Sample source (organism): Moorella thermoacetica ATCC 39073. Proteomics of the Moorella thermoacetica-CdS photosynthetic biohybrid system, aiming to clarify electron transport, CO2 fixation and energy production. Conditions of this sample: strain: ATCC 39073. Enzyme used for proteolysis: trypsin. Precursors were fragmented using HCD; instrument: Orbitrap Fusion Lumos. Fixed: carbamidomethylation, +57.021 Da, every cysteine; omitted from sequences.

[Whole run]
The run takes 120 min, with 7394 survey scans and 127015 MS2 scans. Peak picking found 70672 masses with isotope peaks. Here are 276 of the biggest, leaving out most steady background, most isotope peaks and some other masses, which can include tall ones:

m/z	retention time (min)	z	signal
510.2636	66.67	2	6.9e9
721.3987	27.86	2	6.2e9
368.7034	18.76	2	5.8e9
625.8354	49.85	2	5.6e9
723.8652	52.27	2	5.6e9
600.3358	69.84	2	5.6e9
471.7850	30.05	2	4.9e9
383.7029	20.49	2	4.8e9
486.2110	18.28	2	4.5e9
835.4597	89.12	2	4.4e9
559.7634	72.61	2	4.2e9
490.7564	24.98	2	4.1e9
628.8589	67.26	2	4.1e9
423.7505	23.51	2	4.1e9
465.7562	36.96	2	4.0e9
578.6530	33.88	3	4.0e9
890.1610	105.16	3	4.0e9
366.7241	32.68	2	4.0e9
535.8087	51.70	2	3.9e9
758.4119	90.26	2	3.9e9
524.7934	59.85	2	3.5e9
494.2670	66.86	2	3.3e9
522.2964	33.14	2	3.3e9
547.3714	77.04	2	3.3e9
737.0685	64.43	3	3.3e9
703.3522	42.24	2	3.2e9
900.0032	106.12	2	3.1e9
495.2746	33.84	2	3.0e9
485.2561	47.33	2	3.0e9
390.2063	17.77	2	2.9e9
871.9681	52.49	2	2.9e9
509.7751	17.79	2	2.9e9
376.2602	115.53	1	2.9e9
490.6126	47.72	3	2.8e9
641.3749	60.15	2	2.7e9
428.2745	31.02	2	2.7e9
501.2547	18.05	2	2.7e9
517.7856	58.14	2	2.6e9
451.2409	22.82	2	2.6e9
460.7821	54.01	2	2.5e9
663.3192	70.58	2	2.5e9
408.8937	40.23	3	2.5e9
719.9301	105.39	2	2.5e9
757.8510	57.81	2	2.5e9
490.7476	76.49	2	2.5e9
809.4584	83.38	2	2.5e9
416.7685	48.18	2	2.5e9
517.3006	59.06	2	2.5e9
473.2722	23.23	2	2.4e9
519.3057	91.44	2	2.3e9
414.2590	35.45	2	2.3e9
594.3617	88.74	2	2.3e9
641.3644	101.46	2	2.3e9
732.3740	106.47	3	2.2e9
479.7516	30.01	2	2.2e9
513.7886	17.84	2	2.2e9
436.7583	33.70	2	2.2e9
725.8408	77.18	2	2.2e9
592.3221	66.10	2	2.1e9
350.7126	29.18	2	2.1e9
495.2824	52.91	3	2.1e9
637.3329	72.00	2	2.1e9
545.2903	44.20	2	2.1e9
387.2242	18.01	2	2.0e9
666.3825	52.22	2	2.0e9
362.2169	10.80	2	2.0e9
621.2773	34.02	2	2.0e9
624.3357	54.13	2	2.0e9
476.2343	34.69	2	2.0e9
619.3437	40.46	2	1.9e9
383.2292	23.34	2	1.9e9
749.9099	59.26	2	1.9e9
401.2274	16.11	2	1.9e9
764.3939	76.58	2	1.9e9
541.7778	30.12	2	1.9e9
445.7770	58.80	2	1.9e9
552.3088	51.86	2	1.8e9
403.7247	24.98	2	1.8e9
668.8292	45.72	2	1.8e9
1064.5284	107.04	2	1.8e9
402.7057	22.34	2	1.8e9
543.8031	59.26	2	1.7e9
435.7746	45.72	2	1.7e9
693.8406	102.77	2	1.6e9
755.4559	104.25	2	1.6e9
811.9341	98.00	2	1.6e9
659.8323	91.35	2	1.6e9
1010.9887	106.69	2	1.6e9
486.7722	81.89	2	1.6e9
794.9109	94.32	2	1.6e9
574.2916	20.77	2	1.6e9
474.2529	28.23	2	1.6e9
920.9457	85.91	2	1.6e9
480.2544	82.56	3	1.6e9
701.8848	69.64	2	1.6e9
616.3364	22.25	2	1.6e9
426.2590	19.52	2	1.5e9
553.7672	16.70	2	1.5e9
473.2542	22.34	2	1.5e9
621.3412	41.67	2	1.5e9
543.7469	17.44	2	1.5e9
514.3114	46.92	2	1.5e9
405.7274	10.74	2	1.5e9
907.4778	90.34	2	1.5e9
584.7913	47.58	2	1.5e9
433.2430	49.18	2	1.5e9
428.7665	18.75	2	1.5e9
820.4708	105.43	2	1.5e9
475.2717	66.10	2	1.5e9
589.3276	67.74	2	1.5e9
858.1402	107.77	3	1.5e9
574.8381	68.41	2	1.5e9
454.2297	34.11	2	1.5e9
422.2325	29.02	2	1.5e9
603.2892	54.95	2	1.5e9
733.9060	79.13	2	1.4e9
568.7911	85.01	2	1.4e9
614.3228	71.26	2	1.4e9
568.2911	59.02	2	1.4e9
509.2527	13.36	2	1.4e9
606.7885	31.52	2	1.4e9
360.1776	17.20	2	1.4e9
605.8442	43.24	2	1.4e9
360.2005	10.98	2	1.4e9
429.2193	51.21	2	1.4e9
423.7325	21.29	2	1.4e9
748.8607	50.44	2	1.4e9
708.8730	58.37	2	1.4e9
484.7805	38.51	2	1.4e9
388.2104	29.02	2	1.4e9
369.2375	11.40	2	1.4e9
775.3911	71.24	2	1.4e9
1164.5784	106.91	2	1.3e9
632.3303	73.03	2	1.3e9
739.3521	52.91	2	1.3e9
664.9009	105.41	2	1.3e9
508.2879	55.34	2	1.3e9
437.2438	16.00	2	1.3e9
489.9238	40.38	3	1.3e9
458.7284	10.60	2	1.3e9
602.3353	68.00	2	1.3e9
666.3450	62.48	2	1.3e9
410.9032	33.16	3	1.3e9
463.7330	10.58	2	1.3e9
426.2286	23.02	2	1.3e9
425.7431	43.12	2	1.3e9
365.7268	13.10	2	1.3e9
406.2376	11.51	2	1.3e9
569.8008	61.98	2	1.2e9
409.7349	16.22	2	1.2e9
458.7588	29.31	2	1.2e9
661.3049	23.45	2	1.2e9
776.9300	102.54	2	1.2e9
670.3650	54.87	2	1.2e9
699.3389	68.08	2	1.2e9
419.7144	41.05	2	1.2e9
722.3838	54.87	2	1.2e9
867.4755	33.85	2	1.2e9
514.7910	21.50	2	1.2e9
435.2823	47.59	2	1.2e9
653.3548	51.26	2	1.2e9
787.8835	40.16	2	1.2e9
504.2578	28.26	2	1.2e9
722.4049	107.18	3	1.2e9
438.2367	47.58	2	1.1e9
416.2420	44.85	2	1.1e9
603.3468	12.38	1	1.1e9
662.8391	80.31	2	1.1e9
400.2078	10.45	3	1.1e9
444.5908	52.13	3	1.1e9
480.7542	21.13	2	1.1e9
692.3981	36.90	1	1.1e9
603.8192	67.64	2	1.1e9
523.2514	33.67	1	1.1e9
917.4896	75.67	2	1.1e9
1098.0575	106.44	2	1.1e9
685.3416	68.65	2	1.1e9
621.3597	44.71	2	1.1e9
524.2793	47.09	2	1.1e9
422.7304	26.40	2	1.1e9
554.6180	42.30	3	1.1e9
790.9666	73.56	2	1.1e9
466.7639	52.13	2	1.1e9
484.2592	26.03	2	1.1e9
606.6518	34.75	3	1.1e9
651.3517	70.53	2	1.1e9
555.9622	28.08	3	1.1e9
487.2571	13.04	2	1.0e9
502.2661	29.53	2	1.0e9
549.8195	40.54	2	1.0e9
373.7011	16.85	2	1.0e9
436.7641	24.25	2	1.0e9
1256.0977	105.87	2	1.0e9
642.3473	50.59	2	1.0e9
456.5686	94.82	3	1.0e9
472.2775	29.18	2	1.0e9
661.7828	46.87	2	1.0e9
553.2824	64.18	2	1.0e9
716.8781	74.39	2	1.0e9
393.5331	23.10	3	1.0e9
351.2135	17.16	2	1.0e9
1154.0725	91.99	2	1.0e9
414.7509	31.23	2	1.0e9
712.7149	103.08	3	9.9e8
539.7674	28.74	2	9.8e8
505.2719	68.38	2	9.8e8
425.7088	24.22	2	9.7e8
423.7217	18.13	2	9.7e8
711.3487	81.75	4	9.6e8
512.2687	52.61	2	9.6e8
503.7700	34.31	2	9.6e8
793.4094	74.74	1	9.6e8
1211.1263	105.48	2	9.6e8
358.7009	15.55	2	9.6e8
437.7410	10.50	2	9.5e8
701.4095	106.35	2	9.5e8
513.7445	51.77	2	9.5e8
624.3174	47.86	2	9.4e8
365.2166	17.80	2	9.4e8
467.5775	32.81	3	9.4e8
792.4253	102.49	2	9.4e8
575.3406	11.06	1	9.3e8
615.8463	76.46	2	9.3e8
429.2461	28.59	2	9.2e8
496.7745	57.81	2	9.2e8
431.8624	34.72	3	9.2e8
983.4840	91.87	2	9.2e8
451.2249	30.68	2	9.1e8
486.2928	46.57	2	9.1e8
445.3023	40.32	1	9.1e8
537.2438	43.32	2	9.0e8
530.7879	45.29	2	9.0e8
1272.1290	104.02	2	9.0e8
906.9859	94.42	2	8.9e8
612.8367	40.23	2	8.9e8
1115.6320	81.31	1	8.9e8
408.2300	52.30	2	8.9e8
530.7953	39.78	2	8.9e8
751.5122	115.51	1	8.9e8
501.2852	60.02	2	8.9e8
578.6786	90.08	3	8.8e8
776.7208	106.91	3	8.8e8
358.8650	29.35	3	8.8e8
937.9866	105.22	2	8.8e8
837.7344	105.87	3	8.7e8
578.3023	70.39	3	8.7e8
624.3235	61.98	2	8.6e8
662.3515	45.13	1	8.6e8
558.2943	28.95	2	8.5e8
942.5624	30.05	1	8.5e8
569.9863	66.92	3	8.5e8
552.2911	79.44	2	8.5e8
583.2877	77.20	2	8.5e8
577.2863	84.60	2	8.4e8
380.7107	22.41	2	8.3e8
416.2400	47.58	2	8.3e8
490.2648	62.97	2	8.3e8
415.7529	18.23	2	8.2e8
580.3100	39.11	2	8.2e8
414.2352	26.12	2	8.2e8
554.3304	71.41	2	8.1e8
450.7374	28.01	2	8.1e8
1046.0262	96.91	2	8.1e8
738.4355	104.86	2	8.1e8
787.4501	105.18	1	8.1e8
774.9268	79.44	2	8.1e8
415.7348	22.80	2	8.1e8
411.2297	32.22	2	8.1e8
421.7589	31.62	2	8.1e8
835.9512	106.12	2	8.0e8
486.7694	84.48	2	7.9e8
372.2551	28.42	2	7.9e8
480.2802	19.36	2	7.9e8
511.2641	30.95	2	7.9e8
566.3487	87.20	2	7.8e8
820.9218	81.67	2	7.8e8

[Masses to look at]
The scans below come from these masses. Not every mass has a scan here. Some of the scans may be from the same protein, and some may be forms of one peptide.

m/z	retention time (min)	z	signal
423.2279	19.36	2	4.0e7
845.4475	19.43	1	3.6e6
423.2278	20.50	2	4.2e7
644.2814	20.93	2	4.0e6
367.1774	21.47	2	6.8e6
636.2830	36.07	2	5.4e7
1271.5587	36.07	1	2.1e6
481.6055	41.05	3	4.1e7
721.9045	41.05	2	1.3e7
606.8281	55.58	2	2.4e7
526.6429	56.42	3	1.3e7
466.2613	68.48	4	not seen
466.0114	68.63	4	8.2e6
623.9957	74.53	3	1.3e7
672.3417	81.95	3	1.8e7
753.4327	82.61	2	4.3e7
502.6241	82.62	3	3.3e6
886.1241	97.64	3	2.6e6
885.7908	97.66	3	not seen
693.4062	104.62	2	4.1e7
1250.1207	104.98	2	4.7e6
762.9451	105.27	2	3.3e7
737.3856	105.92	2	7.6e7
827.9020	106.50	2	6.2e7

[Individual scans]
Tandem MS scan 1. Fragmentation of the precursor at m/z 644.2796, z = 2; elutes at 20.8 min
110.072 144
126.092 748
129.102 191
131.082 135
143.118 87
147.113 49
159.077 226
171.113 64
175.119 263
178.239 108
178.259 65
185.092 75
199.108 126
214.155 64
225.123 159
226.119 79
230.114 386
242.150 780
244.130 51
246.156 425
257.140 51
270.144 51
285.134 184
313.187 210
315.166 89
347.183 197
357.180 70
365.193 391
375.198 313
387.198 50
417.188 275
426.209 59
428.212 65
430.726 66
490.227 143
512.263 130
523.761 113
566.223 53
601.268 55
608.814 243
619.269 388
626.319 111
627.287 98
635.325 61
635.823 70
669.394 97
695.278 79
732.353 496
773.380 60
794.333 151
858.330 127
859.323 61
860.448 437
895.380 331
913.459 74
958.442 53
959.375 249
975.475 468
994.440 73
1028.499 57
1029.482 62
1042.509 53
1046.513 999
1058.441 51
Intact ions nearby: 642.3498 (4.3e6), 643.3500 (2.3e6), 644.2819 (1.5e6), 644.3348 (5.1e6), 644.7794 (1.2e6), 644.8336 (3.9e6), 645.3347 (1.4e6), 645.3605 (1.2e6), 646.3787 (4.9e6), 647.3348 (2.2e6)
Identified fragments:
  175.119 y1
  566.223 y4
  695.278 y5
  858.330 y6
  959.375 y7
  1058.441 y8
  159.077 b2
  230.114 b3
  387.198 y3-CH4SO
  794.333 y6-CH4SO
  895.380 y7-CH4SO
  131.082 a2
Possible peptides:
1. SAAVTYEDM(ox)ER - very likely

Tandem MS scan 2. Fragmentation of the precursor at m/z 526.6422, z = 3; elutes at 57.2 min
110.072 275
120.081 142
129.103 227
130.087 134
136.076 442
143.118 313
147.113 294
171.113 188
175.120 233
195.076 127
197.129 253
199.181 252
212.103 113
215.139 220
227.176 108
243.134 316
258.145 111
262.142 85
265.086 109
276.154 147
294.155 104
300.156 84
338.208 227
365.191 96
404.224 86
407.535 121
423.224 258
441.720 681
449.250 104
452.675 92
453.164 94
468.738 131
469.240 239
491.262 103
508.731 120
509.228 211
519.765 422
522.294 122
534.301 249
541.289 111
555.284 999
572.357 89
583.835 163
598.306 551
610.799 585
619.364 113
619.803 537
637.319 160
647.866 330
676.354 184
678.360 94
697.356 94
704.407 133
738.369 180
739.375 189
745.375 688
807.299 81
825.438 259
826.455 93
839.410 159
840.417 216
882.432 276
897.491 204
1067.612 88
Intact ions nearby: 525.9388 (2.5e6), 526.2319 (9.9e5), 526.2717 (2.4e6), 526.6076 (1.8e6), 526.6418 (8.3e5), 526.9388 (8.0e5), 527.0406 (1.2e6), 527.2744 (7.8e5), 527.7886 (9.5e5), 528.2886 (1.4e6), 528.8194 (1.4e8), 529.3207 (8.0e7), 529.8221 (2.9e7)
Identified fragments:
  175.120 y1
  572.357 y6
  897.491 y9
  449.250 y9++
  1067.612 y11
  534.301 y11++
  583.835 y12++
  619.364 y13++
  647.866 y14++
  704.407 y15++
  171.113 b2
  143.118 a2
  110.072 Imm-H
Possible peptides:
1. GIIGAVGISTHGVAAVR - near certain

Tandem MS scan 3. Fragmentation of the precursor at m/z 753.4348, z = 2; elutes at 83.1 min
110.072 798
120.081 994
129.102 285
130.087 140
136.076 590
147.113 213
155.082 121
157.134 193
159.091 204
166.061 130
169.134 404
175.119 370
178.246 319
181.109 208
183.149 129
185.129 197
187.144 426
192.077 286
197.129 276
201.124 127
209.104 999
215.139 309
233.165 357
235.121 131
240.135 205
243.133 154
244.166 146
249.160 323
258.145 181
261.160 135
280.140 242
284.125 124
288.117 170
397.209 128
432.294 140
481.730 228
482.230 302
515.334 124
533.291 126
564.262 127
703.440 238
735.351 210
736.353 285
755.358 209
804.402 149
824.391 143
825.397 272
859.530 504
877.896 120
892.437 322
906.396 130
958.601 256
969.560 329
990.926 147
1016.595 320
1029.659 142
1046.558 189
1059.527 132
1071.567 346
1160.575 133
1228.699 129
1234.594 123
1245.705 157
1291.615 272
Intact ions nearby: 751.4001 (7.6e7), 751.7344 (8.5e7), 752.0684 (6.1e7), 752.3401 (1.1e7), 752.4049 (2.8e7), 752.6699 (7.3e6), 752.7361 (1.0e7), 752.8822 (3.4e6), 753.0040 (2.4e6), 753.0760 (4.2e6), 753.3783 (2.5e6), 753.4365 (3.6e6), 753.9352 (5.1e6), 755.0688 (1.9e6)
Identified fragments:
  147.113 y1
  703.440 y7
  859.530 y9
  958.601 y10
  1245.705 y13
  261.160 b2
  129.102 y1-H2O
  130.087 y1-NH3
  1228.699 y13-NH3
  233.165 a2
  120.081 Imm-F
Possible peptides:
1. LFSEAVGVTGIALTK - very likely

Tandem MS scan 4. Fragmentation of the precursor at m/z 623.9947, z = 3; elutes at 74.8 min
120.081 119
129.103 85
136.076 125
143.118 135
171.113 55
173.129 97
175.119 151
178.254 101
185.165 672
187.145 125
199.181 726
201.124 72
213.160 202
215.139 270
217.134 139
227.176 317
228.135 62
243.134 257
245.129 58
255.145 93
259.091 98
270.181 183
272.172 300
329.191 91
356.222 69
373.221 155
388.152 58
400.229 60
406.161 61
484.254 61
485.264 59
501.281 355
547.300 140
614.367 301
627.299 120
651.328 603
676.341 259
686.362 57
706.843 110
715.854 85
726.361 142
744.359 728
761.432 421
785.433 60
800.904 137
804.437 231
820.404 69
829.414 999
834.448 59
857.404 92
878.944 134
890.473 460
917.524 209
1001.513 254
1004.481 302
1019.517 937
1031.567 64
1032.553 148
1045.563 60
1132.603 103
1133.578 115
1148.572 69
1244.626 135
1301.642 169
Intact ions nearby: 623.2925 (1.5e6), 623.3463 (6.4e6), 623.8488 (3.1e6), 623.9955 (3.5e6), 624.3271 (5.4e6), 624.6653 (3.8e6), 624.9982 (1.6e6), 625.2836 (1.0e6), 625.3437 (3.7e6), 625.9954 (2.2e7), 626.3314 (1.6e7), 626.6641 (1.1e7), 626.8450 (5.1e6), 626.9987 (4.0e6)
Identified fragments:
  175.119 y1
  272.172 y2
  400.229 y3
  547.300 y4
  676.341 y5
  804.437 y6
  917.524 y7
  1032.553 y8
  1244.626 y10
  1301.642 y11
  651.328 y11++
  715.854 y12++
  744.359 y13++
  800.904 y14++
  829.414 y15++
  878.944 y16++
  213.160 b2
  270.181 b3
  255.145 y2-NH3
  706.843 y12-H2O++
  185.165 a2
  143.118 int GL-CO
  171.113 int GL
  228.135 int GLG
  120.081 Imm-F
Possible peptides:
1. LVGLGEGPDDLKEFQPR - near certain
Probably mixed in: LLEEFIQTPR, 2+, precursor 623.34. Ions: b2 227.176, y3 373.221, b4 485.264, y4 501.281, y5 614.367, y6 761.432, y7 890.473, y8 1019.517, y9 1132.603

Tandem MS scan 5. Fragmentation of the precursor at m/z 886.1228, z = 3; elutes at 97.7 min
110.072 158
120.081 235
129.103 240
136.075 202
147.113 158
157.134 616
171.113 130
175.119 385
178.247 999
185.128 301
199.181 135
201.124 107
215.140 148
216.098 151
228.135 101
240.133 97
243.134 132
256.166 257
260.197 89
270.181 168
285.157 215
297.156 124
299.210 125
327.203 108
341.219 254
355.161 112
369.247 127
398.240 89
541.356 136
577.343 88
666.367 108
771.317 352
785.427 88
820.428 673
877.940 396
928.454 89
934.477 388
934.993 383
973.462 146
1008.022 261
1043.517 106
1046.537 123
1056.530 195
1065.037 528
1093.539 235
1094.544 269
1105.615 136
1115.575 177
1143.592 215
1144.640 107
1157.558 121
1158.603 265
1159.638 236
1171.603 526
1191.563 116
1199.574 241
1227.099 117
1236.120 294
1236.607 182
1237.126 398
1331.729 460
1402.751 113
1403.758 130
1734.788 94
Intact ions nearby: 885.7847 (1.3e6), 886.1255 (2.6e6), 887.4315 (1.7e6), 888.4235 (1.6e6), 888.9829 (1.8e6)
Identified fragments:
  175.119 y1
  541.356 y4
  820.428 y13++
  877.940 y14++
  934.477 y15++
  1008.022 y16++
  1065.037 y17++
  1171.603 y20++
  1236.120 y21++
  185.128 b2
  1046.537 y8-NH3
  1056.530 y17-NH3++
  1227.099 y21-H2O++
  157.134 a2
  120.081 Imm-F
  136.075 Imm-Y
Possible peptides:
1. ALEGGVNFIDTAQIYETYEPIRR isolated at M+1 - very likely

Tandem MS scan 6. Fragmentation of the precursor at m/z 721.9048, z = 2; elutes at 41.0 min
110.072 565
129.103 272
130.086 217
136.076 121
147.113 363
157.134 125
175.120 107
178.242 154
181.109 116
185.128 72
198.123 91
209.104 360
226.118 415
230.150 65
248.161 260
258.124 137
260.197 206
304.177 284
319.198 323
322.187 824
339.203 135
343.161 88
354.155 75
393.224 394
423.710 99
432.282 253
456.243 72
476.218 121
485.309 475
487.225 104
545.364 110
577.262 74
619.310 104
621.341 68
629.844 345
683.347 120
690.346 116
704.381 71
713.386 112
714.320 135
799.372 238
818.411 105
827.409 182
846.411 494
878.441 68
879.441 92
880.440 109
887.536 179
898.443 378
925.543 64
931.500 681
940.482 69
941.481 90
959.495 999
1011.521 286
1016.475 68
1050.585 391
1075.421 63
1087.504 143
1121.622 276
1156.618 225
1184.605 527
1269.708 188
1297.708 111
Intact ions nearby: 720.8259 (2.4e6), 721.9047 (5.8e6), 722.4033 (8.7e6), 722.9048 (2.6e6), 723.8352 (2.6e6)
Identified fragments:
  147.113 y1
  248.161 y2
  319.198 y3
  432.282 y4
  545.364 y5
  1050.585 y10
  1121.622 y11
  629.844 y12++
  185.128 b2
  322.187 b3
  393.224 b4
  799.372 b8
  898.443 b9
  1011.521 b10
  129.103 y1-H2O
  130.086 y1-NH3
  230.150 y2-H2O
  304.177 b3-H2O
  880.440 b9-H2O
  157.134 a2
  713.386 p-NH3++
  181.109 int HA-CO
  209.104 int HA
  343.161 int GGEV
  110.072 Imm-H
  136.076 Imm-Y
Possible peptides:
1. AIHAYGGEVIIATK - near certain

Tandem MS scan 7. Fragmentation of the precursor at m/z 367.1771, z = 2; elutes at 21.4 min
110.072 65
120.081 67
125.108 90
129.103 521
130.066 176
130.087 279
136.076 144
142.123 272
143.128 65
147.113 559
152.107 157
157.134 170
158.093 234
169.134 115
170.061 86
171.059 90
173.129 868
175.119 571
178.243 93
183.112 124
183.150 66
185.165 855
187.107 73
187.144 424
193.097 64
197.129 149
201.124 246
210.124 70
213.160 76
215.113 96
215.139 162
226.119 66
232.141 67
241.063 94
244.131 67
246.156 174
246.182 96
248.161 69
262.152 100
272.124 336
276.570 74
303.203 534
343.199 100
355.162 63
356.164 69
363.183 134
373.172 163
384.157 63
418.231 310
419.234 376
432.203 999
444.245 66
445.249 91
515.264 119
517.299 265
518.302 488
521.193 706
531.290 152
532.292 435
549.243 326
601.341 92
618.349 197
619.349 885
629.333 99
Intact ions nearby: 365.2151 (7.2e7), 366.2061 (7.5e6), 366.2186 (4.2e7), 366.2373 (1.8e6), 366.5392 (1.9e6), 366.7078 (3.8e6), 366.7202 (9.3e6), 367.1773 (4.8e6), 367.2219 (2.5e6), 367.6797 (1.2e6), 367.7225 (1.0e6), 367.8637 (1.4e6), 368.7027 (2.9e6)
Identified fragments: no assignments
Possible peptides: unknown

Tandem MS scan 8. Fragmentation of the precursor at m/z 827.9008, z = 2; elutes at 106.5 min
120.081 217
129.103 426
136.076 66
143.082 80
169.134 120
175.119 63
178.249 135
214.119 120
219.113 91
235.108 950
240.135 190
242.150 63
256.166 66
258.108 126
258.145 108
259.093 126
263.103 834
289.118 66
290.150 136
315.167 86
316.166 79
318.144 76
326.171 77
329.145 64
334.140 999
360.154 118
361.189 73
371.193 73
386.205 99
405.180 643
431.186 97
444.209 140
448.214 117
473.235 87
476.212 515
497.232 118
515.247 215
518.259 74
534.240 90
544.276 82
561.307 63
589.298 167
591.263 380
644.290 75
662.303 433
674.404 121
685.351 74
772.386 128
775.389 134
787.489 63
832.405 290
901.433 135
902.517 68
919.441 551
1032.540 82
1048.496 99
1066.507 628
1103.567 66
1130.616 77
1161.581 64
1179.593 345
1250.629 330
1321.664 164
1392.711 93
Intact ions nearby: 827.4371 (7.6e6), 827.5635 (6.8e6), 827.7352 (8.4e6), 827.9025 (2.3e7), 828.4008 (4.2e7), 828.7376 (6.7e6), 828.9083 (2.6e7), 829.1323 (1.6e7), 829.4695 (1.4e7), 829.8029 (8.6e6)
Identified fragments:
  534.240 y4
  591.263 y5
  662.303 y6
  775.389 y7
  832.405 y8
  919.441 y9
  1066.507 y10
  1179.593 y11
  1321.664 y13
  1392.711 y14
  263.103 b2
  334.140 b3
  405.180 b4
  476.212 b5
  589.298 b6
  259.093 y2-H2O
  644.290 y6-H2O
  901.433 y9-H2O
  1048.496 y10-H2O
  1161.581 y11-H2O
  1103.567 b12-H2O
  235.108 a2
  561.307 a6
  143.082 int AA
  214.119 int AAA
  219.113 int FA
  240.135 int EK-H2O
  242.150 int GLA
  256.166 int AAL
  258.108 int AGE
  258.145 int EK
  290.150 int FAA
  315.167 int GEK
  361.189 int FAAA
  371.193 int LAGE
  386.205 int AGEK
  444.209 int GEKE
  120.081 Imm-F
Possible peptides:
1. DFAAALFSGLAGEKEE - near certain

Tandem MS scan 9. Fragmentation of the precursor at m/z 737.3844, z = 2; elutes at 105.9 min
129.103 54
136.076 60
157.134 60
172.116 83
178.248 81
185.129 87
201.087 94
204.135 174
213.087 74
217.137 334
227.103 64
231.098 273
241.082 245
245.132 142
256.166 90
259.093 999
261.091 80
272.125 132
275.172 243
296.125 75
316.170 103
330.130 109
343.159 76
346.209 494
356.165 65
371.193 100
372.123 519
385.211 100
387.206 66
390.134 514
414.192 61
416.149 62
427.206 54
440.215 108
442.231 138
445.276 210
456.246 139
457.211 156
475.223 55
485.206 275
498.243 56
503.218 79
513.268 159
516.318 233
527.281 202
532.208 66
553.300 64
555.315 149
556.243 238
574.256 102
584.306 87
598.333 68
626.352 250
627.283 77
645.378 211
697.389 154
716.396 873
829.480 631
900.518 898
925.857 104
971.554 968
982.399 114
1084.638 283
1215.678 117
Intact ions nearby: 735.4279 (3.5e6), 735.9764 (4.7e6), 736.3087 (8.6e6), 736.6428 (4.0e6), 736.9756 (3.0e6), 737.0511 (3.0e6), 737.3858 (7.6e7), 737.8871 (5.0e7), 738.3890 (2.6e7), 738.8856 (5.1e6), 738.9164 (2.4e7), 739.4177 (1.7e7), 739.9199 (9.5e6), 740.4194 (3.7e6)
Identified fragments:
  204.135 y2
  275.172 y3
  346.209 y4
  445.276 y5
  516.318 y6
  716.396 y8
  829.480 y9
  900.518 y10
  971.554 y11
  1084.638 y12
  1215.678 y13
  259.093 b2
  390.134 b3
  503.218 b4
  574.256 b5
  129.103 y1-H2O
  241.082 b2-H2O
  372.123 b3-H2O
  485.206 b4-H2O
  556.243 b5-H2O
  627.283 b6-H2O
  231.098 a2
  475.223 a4
  157.134 int LA-CO
  185.129 int LA
  201.087 int AE
  217.137 int ML-CO
  245.132 int ML
  256.166 int LAA
  261.091 int EM
  272.125 int AEA
  316.170 int MLA
  371.193 int AEAV
  385.211 int AIAE
  387.206 int MLAA
Possible peptides:
1. EEMLAAIAEAVAAGK - near certain

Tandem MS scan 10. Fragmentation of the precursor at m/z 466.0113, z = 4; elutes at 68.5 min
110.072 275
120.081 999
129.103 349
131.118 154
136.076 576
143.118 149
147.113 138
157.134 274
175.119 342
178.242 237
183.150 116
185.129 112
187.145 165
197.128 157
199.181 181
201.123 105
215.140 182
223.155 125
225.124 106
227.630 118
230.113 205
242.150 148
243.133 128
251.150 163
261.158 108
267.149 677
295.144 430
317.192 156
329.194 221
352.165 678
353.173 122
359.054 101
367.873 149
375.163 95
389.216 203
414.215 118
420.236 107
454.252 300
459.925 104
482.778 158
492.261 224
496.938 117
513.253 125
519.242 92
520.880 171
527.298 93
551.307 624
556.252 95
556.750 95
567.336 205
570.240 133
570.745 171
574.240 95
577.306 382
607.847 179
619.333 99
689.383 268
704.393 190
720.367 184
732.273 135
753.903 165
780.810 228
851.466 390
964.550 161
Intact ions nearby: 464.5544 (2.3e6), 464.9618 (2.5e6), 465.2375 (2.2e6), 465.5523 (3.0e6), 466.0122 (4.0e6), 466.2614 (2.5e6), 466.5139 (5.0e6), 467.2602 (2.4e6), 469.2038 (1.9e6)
Identified fragments:
  175.119 y1
  317.192 y3
  454.252 y4
  227.630 y4++
  567.336 y5
  704.393 y6
  851.466 y7
  964.550 y8
  482.778 y8++
  551.307 y9++
  367.873 y9+++
  607.847 y10++
  689.383 y11++
  459.925 y11+++
  753.903 y12++
  242.150 b2
  225.124 b2-NH3
  215.140 int LE-CO
  223.155 int IH-CO
  243.133 int LE
  251.150 int IH
  261.158 int IF
  414.215 int YIH
  527.298 int YIHI
  110.072 Imm-H
  120.081 Imm-F
  136.076 Imm-Y
Possible peptides:
1. LQLEYIHIFHLHAAR - near certain

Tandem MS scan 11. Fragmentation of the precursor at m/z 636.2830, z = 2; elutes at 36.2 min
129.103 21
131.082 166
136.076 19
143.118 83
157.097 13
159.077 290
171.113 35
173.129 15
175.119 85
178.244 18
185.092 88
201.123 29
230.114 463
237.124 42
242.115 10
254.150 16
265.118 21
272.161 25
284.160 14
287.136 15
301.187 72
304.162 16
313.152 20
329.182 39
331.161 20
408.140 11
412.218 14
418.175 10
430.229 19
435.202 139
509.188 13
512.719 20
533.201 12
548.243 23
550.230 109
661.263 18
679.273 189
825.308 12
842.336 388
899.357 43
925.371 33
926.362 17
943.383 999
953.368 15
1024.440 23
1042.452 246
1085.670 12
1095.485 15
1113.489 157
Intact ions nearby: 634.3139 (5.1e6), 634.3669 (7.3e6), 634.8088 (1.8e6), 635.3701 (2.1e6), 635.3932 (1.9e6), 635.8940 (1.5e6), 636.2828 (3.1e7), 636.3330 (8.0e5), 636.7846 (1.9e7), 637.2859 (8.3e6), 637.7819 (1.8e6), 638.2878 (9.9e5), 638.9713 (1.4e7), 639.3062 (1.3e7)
Against scan 1, this peptide measures about 15.99 Da lighter. The peaks in common include scan 1's b2, b3 and y1. Shifted by that mass: that scan's y4 to 550.230, y5 to 679.273, y6 to 842.336, y7 to 943.383, y8 to 1042.452.
Identified fragments:
  175.119 y1
  304.162 y2
  435.202 y3
  550.230 y4
  679.273 y5
  842.336 y6
  943.383 y7
  1042.452 y8
  1113.489 y9
  159.077 b2
  230.114 b3
  329.182 b4
  430.229 b5
  287.136 y2-NH3
  418.175 y3-NH3
  533.201 y4-NH3
  661.263 y5-H2O
  825.308 y6-NH3
  925.371 y7-H2O
  926.362 y7-NH3
  1024.440 y8-H2O
  512.719 y8-H2O++
  1095.485 y9-H2O
  548.243 y9-H2O++
  412.218 b5-H2O
  131.082 a2
  301.187 a4
  143.118 int AV-CO
  171.113 int AV
  173.129 int VT-CO
  201.123 int VT
  237.124 int TY-CO
  254.150 int AVT-H2O
  265.118 int TY
  272.161 int AVT
  408.140 int YED
  509.188 int TYED
  136.076 Imm-Y
Possible peptides:
1. SAAVTYEDMER - near certain

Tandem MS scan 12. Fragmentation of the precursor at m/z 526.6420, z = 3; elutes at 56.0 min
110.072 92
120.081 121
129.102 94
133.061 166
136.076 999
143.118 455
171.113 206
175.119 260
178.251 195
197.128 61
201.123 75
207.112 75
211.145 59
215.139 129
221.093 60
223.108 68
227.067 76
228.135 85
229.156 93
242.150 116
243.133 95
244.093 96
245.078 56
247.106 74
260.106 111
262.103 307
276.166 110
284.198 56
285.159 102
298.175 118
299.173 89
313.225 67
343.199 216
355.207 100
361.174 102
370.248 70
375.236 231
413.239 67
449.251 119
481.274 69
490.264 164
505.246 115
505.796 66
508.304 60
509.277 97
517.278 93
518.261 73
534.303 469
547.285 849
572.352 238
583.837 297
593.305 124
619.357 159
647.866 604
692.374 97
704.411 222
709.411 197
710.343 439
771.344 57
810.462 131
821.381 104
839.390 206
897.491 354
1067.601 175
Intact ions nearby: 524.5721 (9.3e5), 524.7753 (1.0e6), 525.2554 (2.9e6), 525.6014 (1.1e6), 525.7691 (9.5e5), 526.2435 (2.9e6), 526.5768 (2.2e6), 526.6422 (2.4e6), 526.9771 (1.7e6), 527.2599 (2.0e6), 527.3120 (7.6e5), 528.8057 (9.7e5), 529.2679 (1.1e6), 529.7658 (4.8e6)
The same precursor as scan 2. Shared peaks include that scan's y9, y9++, y11, y11++, y12++, y13++, y14++ and y15++.
Identified fragments:
  175.119 y1
  572.352 y6
  709.411 y7
  355.207 y7++
  810.462 y8
  897.491 y9
  449.251 y9++
  505.796 y10++
  1067.601 y11
  534.303 y11++
  583.837 y12++
  619.357 y13++
  647.866 y14++
  704.411 y15++
  171.113 b2
  284.198 b3
  143.118 a2
  228.135 int GAV
  242.150 int IGA
  285.159 int GAVG
  299.173 int GVAA
  110.072 Imm-H
Possible peptides:
1. GIIGAVGISTHGVAAVR - near certain

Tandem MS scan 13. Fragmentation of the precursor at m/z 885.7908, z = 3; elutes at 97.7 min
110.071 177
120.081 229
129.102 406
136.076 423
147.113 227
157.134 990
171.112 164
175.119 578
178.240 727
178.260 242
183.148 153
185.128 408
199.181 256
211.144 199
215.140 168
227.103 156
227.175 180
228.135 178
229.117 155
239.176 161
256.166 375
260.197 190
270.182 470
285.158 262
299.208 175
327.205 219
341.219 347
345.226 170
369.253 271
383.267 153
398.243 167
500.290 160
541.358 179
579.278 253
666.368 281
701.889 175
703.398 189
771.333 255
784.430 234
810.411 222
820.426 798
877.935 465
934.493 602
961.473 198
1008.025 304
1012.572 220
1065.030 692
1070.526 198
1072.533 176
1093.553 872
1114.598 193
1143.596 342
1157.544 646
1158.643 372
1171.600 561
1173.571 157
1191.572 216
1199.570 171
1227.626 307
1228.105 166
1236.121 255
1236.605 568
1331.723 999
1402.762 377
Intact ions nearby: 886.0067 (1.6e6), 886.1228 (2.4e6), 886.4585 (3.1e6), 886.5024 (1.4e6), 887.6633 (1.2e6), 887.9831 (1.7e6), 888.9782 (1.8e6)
Identified fragments:
  175.119 y1
  541.358 y4
  934.493 y7
  820.426 y13++
  877.935 y14++
  1008.025 y16++
  1065.030 y17++
  1171.600 y20++
  1236.121 y21++
  185.128 b2
  157.134 a2
  120.081 Imm-F
  136.076 Imm-Y
Possible peptides:
1. ALEGGVNFIDTAQIYETYEPIRR - very likely

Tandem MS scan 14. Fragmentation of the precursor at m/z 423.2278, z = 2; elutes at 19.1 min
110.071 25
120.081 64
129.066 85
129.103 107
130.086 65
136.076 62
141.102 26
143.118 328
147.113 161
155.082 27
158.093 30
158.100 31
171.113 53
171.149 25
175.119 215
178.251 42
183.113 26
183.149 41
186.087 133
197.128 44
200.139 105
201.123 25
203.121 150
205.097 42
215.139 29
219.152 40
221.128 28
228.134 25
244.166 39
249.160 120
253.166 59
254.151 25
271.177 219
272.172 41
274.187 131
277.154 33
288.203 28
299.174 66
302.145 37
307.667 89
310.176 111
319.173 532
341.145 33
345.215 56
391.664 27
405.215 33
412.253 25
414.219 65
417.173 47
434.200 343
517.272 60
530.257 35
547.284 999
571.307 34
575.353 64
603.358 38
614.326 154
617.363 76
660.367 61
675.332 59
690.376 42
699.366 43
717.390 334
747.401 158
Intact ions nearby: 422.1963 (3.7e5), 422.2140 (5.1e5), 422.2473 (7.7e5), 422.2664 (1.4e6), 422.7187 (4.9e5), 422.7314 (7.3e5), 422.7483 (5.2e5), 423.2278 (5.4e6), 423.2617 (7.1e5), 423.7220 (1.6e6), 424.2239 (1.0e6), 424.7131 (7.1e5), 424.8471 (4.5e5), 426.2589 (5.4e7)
Identified fragments:
  175.119 y1
  319.173 y3
  434.200 y4
  547.284 y5
  660.367 y6
  717.390 y7
  129.066 b2
  186.087 b3
  299.174 b4
  412.253 b5
  302.145 y3-NH3
  417.173 y4-NH3
  530.257 y5-NH3
  158.093 a3
  271.177 a4
  414.219 p-H2O++
  143.118 int GI-CO
  171.113 int GI
Possible peptides:
1. GAGIIDGSR - near certain

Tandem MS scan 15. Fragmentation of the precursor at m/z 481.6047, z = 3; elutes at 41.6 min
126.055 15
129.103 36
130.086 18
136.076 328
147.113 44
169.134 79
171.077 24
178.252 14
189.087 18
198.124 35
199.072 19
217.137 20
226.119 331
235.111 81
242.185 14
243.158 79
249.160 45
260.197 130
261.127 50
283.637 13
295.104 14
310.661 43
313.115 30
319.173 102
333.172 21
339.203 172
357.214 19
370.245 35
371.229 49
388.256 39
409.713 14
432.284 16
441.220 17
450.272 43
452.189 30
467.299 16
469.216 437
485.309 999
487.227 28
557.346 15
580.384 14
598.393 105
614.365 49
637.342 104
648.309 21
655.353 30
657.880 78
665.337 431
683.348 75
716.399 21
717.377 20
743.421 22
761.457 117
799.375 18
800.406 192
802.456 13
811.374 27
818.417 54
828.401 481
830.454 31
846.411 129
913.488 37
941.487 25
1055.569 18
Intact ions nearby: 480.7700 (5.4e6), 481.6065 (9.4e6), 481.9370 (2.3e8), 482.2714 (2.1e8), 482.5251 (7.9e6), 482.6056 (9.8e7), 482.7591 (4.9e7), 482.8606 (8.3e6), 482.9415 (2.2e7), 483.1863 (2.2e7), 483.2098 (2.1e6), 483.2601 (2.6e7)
The same neutral mass as scan 6, in a different charge state. Shared peaks include that scan's b8, y1 and y4.
Identified fragments:
  147.113 y1
  432.284 y4
  799.375 b8
  129.103 y1-H2O
  130.086 y1-NH3
  136.076 Imm-Y
Possible peptides:
1. AIHAYGGEVIIATK - toss-up
Probably mixed in: ESNRPVYIPQIK, 3+, precursor 481.94. Ions: y2 260.197, y3 388.256, y4 485.309, b4 487.227, y5 598.393, b6 683.348, y6 761.457, b7 846.411

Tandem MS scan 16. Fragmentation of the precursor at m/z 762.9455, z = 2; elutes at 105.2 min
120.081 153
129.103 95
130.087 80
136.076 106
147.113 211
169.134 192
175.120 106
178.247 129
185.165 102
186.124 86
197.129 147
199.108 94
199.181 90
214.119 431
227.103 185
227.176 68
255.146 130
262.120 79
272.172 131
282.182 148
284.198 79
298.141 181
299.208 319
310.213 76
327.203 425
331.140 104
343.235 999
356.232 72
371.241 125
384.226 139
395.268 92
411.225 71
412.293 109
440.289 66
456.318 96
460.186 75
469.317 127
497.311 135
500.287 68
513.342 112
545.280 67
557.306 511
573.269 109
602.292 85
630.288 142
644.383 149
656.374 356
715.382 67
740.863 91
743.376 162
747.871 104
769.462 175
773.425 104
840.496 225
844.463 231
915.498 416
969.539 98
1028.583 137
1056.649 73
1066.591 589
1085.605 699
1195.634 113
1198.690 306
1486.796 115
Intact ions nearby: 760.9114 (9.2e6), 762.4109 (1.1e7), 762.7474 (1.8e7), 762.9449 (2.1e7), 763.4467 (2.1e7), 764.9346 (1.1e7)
Identified fragments:
  147.113 y1
  343.235 y3
  456.318 y4
  513.342 y5
  644.383 y6
  773.425 y7
  844.463 y8
  915.498 y9
  1028.583 y10
  1085.605 y11
  1198.690 y12
  214.119 b3
  327.203 b4
  440.289 b5
  497.311 b6
  129.103 y1-H2O
  130.087 y1-NH3
  186.124 a3
  299.208 a4
  412.293 a5
  469.317 a6
  169.134 int PV-CO
  197.129 int PV
  199.181 int IL-CO
  227.176 int IL
  284.198 int ILG
  310.213 int IPV
Possible peptides:
1. GGVILGIAAEMGIPVK - near certain

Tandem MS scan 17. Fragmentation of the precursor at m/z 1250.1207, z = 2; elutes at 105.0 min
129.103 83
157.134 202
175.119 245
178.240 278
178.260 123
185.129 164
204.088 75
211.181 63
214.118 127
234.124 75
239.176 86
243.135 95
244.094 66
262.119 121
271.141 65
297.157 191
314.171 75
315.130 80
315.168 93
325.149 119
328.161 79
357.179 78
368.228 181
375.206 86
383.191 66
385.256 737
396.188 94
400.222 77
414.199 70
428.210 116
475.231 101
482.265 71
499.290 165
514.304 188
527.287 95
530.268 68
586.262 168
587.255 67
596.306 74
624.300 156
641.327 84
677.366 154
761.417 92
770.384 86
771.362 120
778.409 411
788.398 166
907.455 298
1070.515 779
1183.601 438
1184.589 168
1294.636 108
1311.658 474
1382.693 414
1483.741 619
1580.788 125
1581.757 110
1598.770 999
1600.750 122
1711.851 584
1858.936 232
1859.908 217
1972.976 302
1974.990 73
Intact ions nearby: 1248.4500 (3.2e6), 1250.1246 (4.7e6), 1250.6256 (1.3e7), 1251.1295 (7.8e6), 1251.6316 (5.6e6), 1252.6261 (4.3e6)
Identified fragments:
  175.119 y1
  385.256 y3
  514.304 y4
  677.366 y5
  778.409 y6
  907.455 y7
  1070.515 y8
  1183.601 y9
  1311.658 y10
  1382.693 y11
  1483.741 y12
  1598.770 y13
  1711.851 y14
  1858.936 y15
  1972.976 y16
  185.129 b2
  314.171 b3
  428.210 b5
  527.287 b6
  641.327 b7
  788.398 b8
  368.228 y3-NH3
  1294.636 y10-NH3
  1581.757 y13-NH3
  624.300 b7-NH3
  770.384 b8-H2O
  771.362 b8-NH3
  157.134 a2
  400.222 a5
  499.290 a6
  214.118 int VN
  234.124 int NF-CO
  243.135 int LE
  244.094 int EGG
  262.119 int NF
  271.141 int GVN
  328.161 int GGVN
  357.179 int LEGG
  375.206 int NFI
Possible peptides:
1. ALEGGVNFIDTAQIYETYEPIR - near certain

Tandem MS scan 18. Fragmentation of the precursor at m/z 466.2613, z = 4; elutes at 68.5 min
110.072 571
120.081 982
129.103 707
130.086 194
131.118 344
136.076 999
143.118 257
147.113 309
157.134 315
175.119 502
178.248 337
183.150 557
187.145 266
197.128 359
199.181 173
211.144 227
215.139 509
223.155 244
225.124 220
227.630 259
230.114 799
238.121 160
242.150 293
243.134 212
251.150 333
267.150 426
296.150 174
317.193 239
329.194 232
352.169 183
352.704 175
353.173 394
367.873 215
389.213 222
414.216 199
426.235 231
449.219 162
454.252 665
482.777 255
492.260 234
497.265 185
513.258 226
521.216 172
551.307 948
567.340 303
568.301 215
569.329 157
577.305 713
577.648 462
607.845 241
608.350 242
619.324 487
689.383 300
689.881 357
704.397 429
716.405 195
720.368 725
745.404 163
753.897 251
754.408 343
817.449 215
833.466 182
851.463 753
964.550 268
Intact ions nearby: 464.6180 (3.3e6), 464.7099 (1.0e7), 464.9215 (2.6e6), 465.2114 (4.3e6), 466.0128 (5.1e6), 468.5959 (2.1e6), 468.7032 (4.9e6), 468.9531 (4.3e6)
Identified fragments:
  175.119 y1
  317.193 y3
  454.252 y4
  227.630 y4++
  567.340 y5
  704.397 y6
  352.704 y6++
  851.463 y7
  426.235 y7++
  964.550 y8
  482.777 y8++
  551.307 y9++
  367.873 y9+++
  607.845 y10++
  689.383 y11++
  753.897 y12++
  242.150 b2
  225.124 b2-NH3
  215.139 int LE-CO
  223.155 int IH-CO
  243.134 int LE
  251.150 int IH
  414.216 int YIH
  110.072 Imm-H
  120.081 Imm-F
  136.076 Imm-Y
  608.350 y10++ isotope
  689.881 y11++ isotope
Possible peptides:
1. LQLEYIHIFHLHAAR isolated at M+1 - near certain

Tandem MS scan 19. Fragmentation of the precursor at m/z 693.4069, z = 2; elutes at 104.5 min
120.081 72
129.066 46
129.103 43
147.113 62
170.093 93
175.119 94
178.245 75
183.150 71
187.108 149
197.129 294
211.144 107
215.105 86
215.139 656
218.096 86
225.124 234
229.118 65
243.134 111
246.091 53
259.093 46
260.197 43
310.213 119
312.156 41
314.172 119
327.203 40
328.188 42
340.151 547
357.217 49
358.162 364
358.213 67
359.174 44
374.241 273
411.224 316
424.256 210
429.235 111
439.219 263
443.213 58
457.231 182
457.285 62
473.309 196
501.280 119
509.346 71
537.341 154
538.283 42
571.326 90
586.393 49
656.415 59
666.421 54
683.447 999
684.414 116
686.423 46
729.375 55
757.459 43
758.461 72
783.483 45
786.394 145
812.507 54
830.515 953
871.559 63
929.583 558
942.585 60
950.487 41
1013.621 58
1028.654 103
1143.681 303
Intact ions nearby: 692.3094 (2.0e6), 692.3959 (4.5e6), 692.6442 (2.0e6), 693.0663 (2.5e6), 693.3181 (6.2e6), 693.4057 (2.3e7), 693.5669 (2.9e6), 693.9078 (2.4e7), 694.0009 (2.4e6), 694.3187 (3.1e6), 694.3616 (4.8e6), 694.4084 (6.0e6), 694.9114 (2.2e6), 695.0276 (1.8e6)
Identified fragments:
  147.113 y1
  260.197 y2
  374.241 y3
  473.309 y4
  586.393 y5
  683.447 y6
  830.515 y7
  929.583 y8
  1028.654 y9
  1143.681 y10
  243.134 b2
  358.162 b3
  457.231 b4
  129.103 y1-H2O
  357.217 y3-NH3
  666.421 y6-NH3
  225.124 b2-H2O
  340.151 b3-H2O
  439.219 b4-H2O
  538.283 b5-H2O
  215.139 a2
  429.235 a4
  183.150 int PL-CO
  187.108 int DV-CO
  211.144 int PL
  215.105 int DV
  229.118 int ID
  310.213 int PLV
  314.172 int DVV
  327.203 int LVN
  328.188 int IDV
  358.213 int FPL
  424.256 int PLVN
  457.285 int VFPL
  537.341 int PLVNI
  120.081 Imm-F
Possible peptides:
1. EIDVVFPLVNIK - near certain

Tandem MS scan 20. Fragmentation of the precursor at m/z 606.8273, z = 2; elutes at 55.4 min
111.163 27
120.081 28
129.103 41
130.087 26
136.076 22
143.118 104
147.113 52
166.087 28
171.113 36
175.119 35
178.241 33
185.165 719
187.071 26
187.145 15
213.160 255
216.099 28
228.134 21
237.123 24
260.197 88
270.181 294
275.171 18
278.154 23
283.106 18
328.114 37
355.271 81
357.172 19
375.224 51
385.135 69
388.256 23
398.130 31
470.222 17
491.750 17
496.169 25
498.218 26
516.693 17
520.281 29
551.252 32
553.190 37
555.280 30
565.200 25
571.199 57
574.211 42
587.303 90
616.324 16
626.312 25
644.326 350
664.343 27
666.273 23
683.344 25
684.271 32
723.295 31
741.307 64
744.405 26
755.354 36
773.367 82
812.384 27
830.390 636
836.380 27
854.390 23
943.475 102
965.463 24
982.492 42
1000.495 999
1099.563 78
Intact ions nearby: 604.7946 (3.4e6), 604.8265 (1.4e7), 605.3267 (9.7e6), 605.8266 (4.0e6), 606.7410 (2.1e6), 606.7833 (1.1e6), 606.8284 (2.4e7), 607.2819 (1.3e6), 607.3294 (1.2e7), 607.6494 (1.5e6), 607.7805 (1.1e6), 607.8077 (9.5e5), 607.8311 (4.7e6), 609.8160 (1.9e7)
Relative to scan 4, the neutral mass is about 657.32 Da lighter. The peaks in common include scan 4's b2 and b3. Shifted by that mass: that scan's y6 to 147.113 (y1 here), y7 to 260.197 (y2 here), y8 to 375.224 (y3 here), y10 to 587.303 (y5 here), y11 to 644.326 (y6 here).
Identified fragments:
  147.113 y1
  260.197 y2
  375.224 y3
  587.303 y5
  644.326 y6
  773.367 y7
  830.390 y8
  943.475 y9
  1000.495 y10
  1099.563 y11
  213.160 b2
  270.181 b3
  129.103 y1-H2O
  130.087 y1-NH3
  626.312 y6-H2O
  755.354 y7-H2O
  812.384 y8-H2O
  982.492 y10-H2O
  491.750 y10-H2O++
  185.165 a2
  143.118 int GL-CO
  171.113 int GL
  187.071 int GE
  228.134 int GLG
  328.114 int PDD
  385.135 int GPDD
Possible peptides:
1. LVGLGEGPDDLK - near certain

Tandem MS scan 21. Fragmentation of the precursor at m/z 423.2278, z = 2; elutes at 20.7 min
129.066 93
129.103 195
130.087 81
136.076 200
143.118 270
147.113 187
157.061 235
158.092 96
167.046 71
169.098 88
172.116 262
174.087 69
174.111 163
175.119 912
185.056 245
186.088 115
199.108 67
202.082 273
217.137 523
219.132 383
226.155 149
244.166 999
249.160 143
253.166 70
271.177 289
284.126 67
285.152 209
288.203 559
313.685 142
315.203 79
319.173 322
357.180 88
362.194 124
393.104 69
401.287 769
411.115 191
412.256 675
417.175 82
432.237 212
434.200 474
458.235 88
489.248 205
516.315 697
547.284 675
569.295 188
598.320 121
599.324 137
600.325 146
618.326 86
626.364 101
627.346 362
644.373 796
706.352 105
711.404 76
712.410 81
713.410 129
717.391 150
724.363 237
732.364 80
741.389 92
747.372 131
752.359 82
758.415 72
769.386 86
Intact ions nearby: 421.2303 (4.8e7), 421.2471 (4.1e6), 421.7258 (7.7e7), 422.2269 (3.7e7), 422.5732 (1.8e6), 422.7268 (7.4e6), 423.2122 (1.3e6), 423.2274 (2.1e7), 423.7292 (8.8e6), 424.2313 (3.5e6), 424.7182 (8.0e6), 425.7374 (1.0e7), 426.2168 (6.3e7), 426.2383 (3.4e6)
Same precursor as scan 14, but 2 min later. The peaks in common include that scan's b2, b3, b5, y1, y3, y4, y5 and y7.
Identified fragments:
  175.119 y1
  319.173 y3
  434.200 y4
  547.284 y5
  717.391 y7
  129.066 b2
  186.088 b3
  412.256 b5
  417.175 y4-NH3
  158.092 a3
Possible peptides:
1. GAGIIDGSR - very likely
Probably mixed in: SNQDLLR, 2+, precursor 423.23. Ions: b2 202.082, y2 288.203, y3 401.287, y4 516.315, y5 644.373, y6 758.415

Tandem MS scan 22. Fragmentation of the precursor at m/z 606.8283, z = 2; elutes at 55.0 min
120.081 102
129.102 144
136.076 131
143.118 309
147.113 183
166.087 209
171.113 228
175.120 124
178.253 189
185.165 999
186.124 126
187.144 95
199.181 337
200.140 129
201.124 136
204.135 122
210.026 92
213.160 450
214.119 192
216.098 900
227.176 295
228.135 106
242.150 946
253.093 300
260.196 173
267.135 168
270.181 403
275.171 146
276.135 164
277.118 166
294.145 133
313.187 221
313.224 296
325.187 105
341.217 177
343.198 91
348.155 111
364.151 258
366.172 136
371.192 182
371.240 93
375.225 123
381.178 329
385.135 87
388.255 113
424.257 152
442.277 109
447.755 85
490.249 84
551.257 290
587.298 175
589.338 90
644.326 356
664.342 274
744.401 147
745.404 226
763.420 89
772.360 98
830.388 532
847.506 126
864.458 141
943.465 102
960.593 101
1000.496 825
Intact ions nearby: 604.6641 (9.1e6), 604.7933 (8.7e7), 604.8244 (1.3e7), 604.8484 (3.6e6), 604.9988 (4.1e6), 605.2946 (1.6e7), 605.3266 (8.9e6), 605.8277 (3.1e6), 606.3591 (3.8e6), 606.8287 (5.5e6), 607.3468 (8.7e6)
The same precursor as scan 20 and at about the same time. The peaks in common include that scan's y1, y2, y3, y5, y6, y8, y9 and y10.
Identified fragments:
  147.113 y1
  260.196 y2
  375.225 y3
  490.249 y4
  587.298 y5
  644.326 y6
  830.388 y8
  943.465 y9
  1000.496 y10
  213.160 b2
  270.181 b3
  129.102 y1-H2O
  185.165 a2
  228.135 int GLG
  385.135 int GPDD
Possible peptides:
1. LVGLGEGPDDLK - near certain

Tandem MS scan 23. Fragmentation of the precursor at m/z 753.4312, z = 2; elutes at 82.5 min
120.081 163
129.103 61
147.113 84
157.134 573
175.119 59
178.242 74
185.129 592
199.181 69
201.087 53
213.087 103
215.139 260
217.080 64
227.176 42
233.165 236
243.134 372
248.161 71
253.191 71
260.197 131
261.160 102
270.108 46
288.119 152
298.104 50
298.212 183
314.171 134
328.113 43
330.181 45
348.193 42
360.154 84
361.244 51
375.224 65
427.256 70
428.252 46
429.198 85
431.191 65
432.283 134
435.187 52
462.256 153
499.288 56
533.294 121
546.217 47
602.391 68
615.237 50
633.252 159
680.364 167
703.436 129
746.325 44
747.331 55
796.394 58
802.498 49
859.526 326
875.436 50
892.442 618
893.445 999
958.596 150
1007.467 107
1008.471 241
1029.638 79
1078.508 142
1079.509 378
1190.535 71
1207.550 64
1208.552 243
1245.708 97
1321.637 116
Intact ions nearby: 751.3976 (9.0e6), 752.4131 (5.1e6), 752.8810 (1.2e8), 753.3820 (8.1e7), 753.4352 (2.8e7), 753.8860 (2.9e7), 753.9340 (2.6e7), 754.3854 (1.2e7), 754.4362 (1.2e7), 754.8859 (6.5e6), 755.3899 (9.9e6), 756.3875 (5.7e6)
Same precursor as scan 3. Recurring here: that scan's b2, y1, y7, y9, y10 and y13.
Identified fragments:
  147.113 y1
  248.161 y2
  361.244 y3
  432.283 y4
  602.391 y6
  703.436 y7
  802.498 y8
  859.526 y9
  958.596 y10
  1029.638 y11
  1245.708 y13
  261.160 b2
  348.193 b3
  129.103 y1-H2O
  330.181 b3-H2O
  233.165 a2
  120.081 Imm-F
Possible peptides:
1. LFSEAVGVTGIALTK - near certain
Probably mixed in: ALLEADPDFASDLK, 2+, precursor 752.88. Ions: b2 185.129, y2 260.197, b3 298.212, y3 375.224, b4 427.256, y4 462.256, y5 533.294, y6 680.364, y8 892.442, y9 1007.467, y10 1078.508, y11 1207.550

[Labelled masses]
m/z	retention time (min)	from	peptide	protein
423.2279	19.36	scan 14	GAGIIDGSR	Aldo/keto reductase (Q2RJW0)
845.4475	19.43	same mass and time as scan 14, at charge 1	GAGIIDGSR	Aldo/keto reductase (Q2RJW0)
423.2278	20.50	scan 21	GAGIIDGSR	Aldo/keto reductase (Q2RJW0)
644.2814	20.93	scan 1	SAAVTYEDM(ox)ER	Aldo/keto reductase (Q2RJW0)
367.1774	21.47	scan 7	no label	-
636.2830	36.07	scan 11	SAAVTYEDMER	Aldo/keto reductase (Q2RJW0)
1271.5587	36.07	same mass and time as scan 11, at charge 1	SAAVTYEDMER	Aldo/keto reductase (Q2RJW0)
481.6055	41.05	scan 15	AIHAYGGEVIIATK (uncertain)	Aldo/keto reductase (Q2RJW0), if the peptide is right
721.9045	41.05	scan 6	AIHAYGGEVIIATK	Aldo/keto reductase (Q2RJW0)
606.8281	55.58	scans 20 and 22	LVGLGEGPDDLK	ftsY
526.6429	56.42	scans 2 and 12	GIIGAVGISTHGVAAVR	Aldo/keto reductase (Q2RJW0)
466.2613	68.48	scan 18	LQLEYIHIFHLHAAR isolated at M+1	Aldo/keto reductase (Q2RJW0)
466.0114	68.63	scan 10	LQLEYIHIFHLHAAR	Aldo/keto reductase (Q2RJW0)
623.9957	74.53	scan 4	LVGLGEGPDDLKEFQPR	ftsY
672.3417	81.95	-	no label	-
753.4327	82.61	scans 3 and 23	LFSEAVGVTGIALTK	ftsY
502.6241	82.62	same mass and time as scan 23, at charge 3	LFSEAVGVTGIALTK	ftsY
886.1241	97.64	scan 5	ALEGGVNFIDTAQIYETYEPIRR isolated at M+1	Aldo/keto reductase (Q2RJW0)
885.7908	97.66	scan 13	ALEGGVNFIDTAQIYETYEPIRR	Aldo/keto reductase (Q2RJW0)
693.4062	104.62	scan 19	EIDVVFPLVNIK	Aldo/keto reductase (Q2RJW0)
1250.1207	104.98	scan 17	ALEGGVNFIDTAQIYETYEPIR	Aldo/keto reductase (Q2RJW0)
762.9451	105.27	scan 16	GGVILGIAAEMGIPVK	ftsY
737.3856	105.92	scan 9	EEMLAAIAEAVAAGK	Aldo/keto reductase (Q2RJW0)
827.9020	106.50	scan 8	DFAAALFSGLAGEKEE	ftsY

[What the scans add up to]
- Scans 1, 2, 5, 6, 9, 10, 11, 12, 13, 14, 17, 18, 19 and 21: 9 peptides of Aldo/keto reductase (Moth_0964, Q2RJW0). These scans cover residues 67-114, 123-137, 160-176 and 183-218 of its 337 residues. Scan 15 may belong here too.
- Scans 3, 4, 8, 16, 20, 22 and 23: 5 peptides of Signal recognition particle receptor FtsY (ftsY, Q2RJW2). These scans cover residues 242-256 and 263-311 of its 311 residues.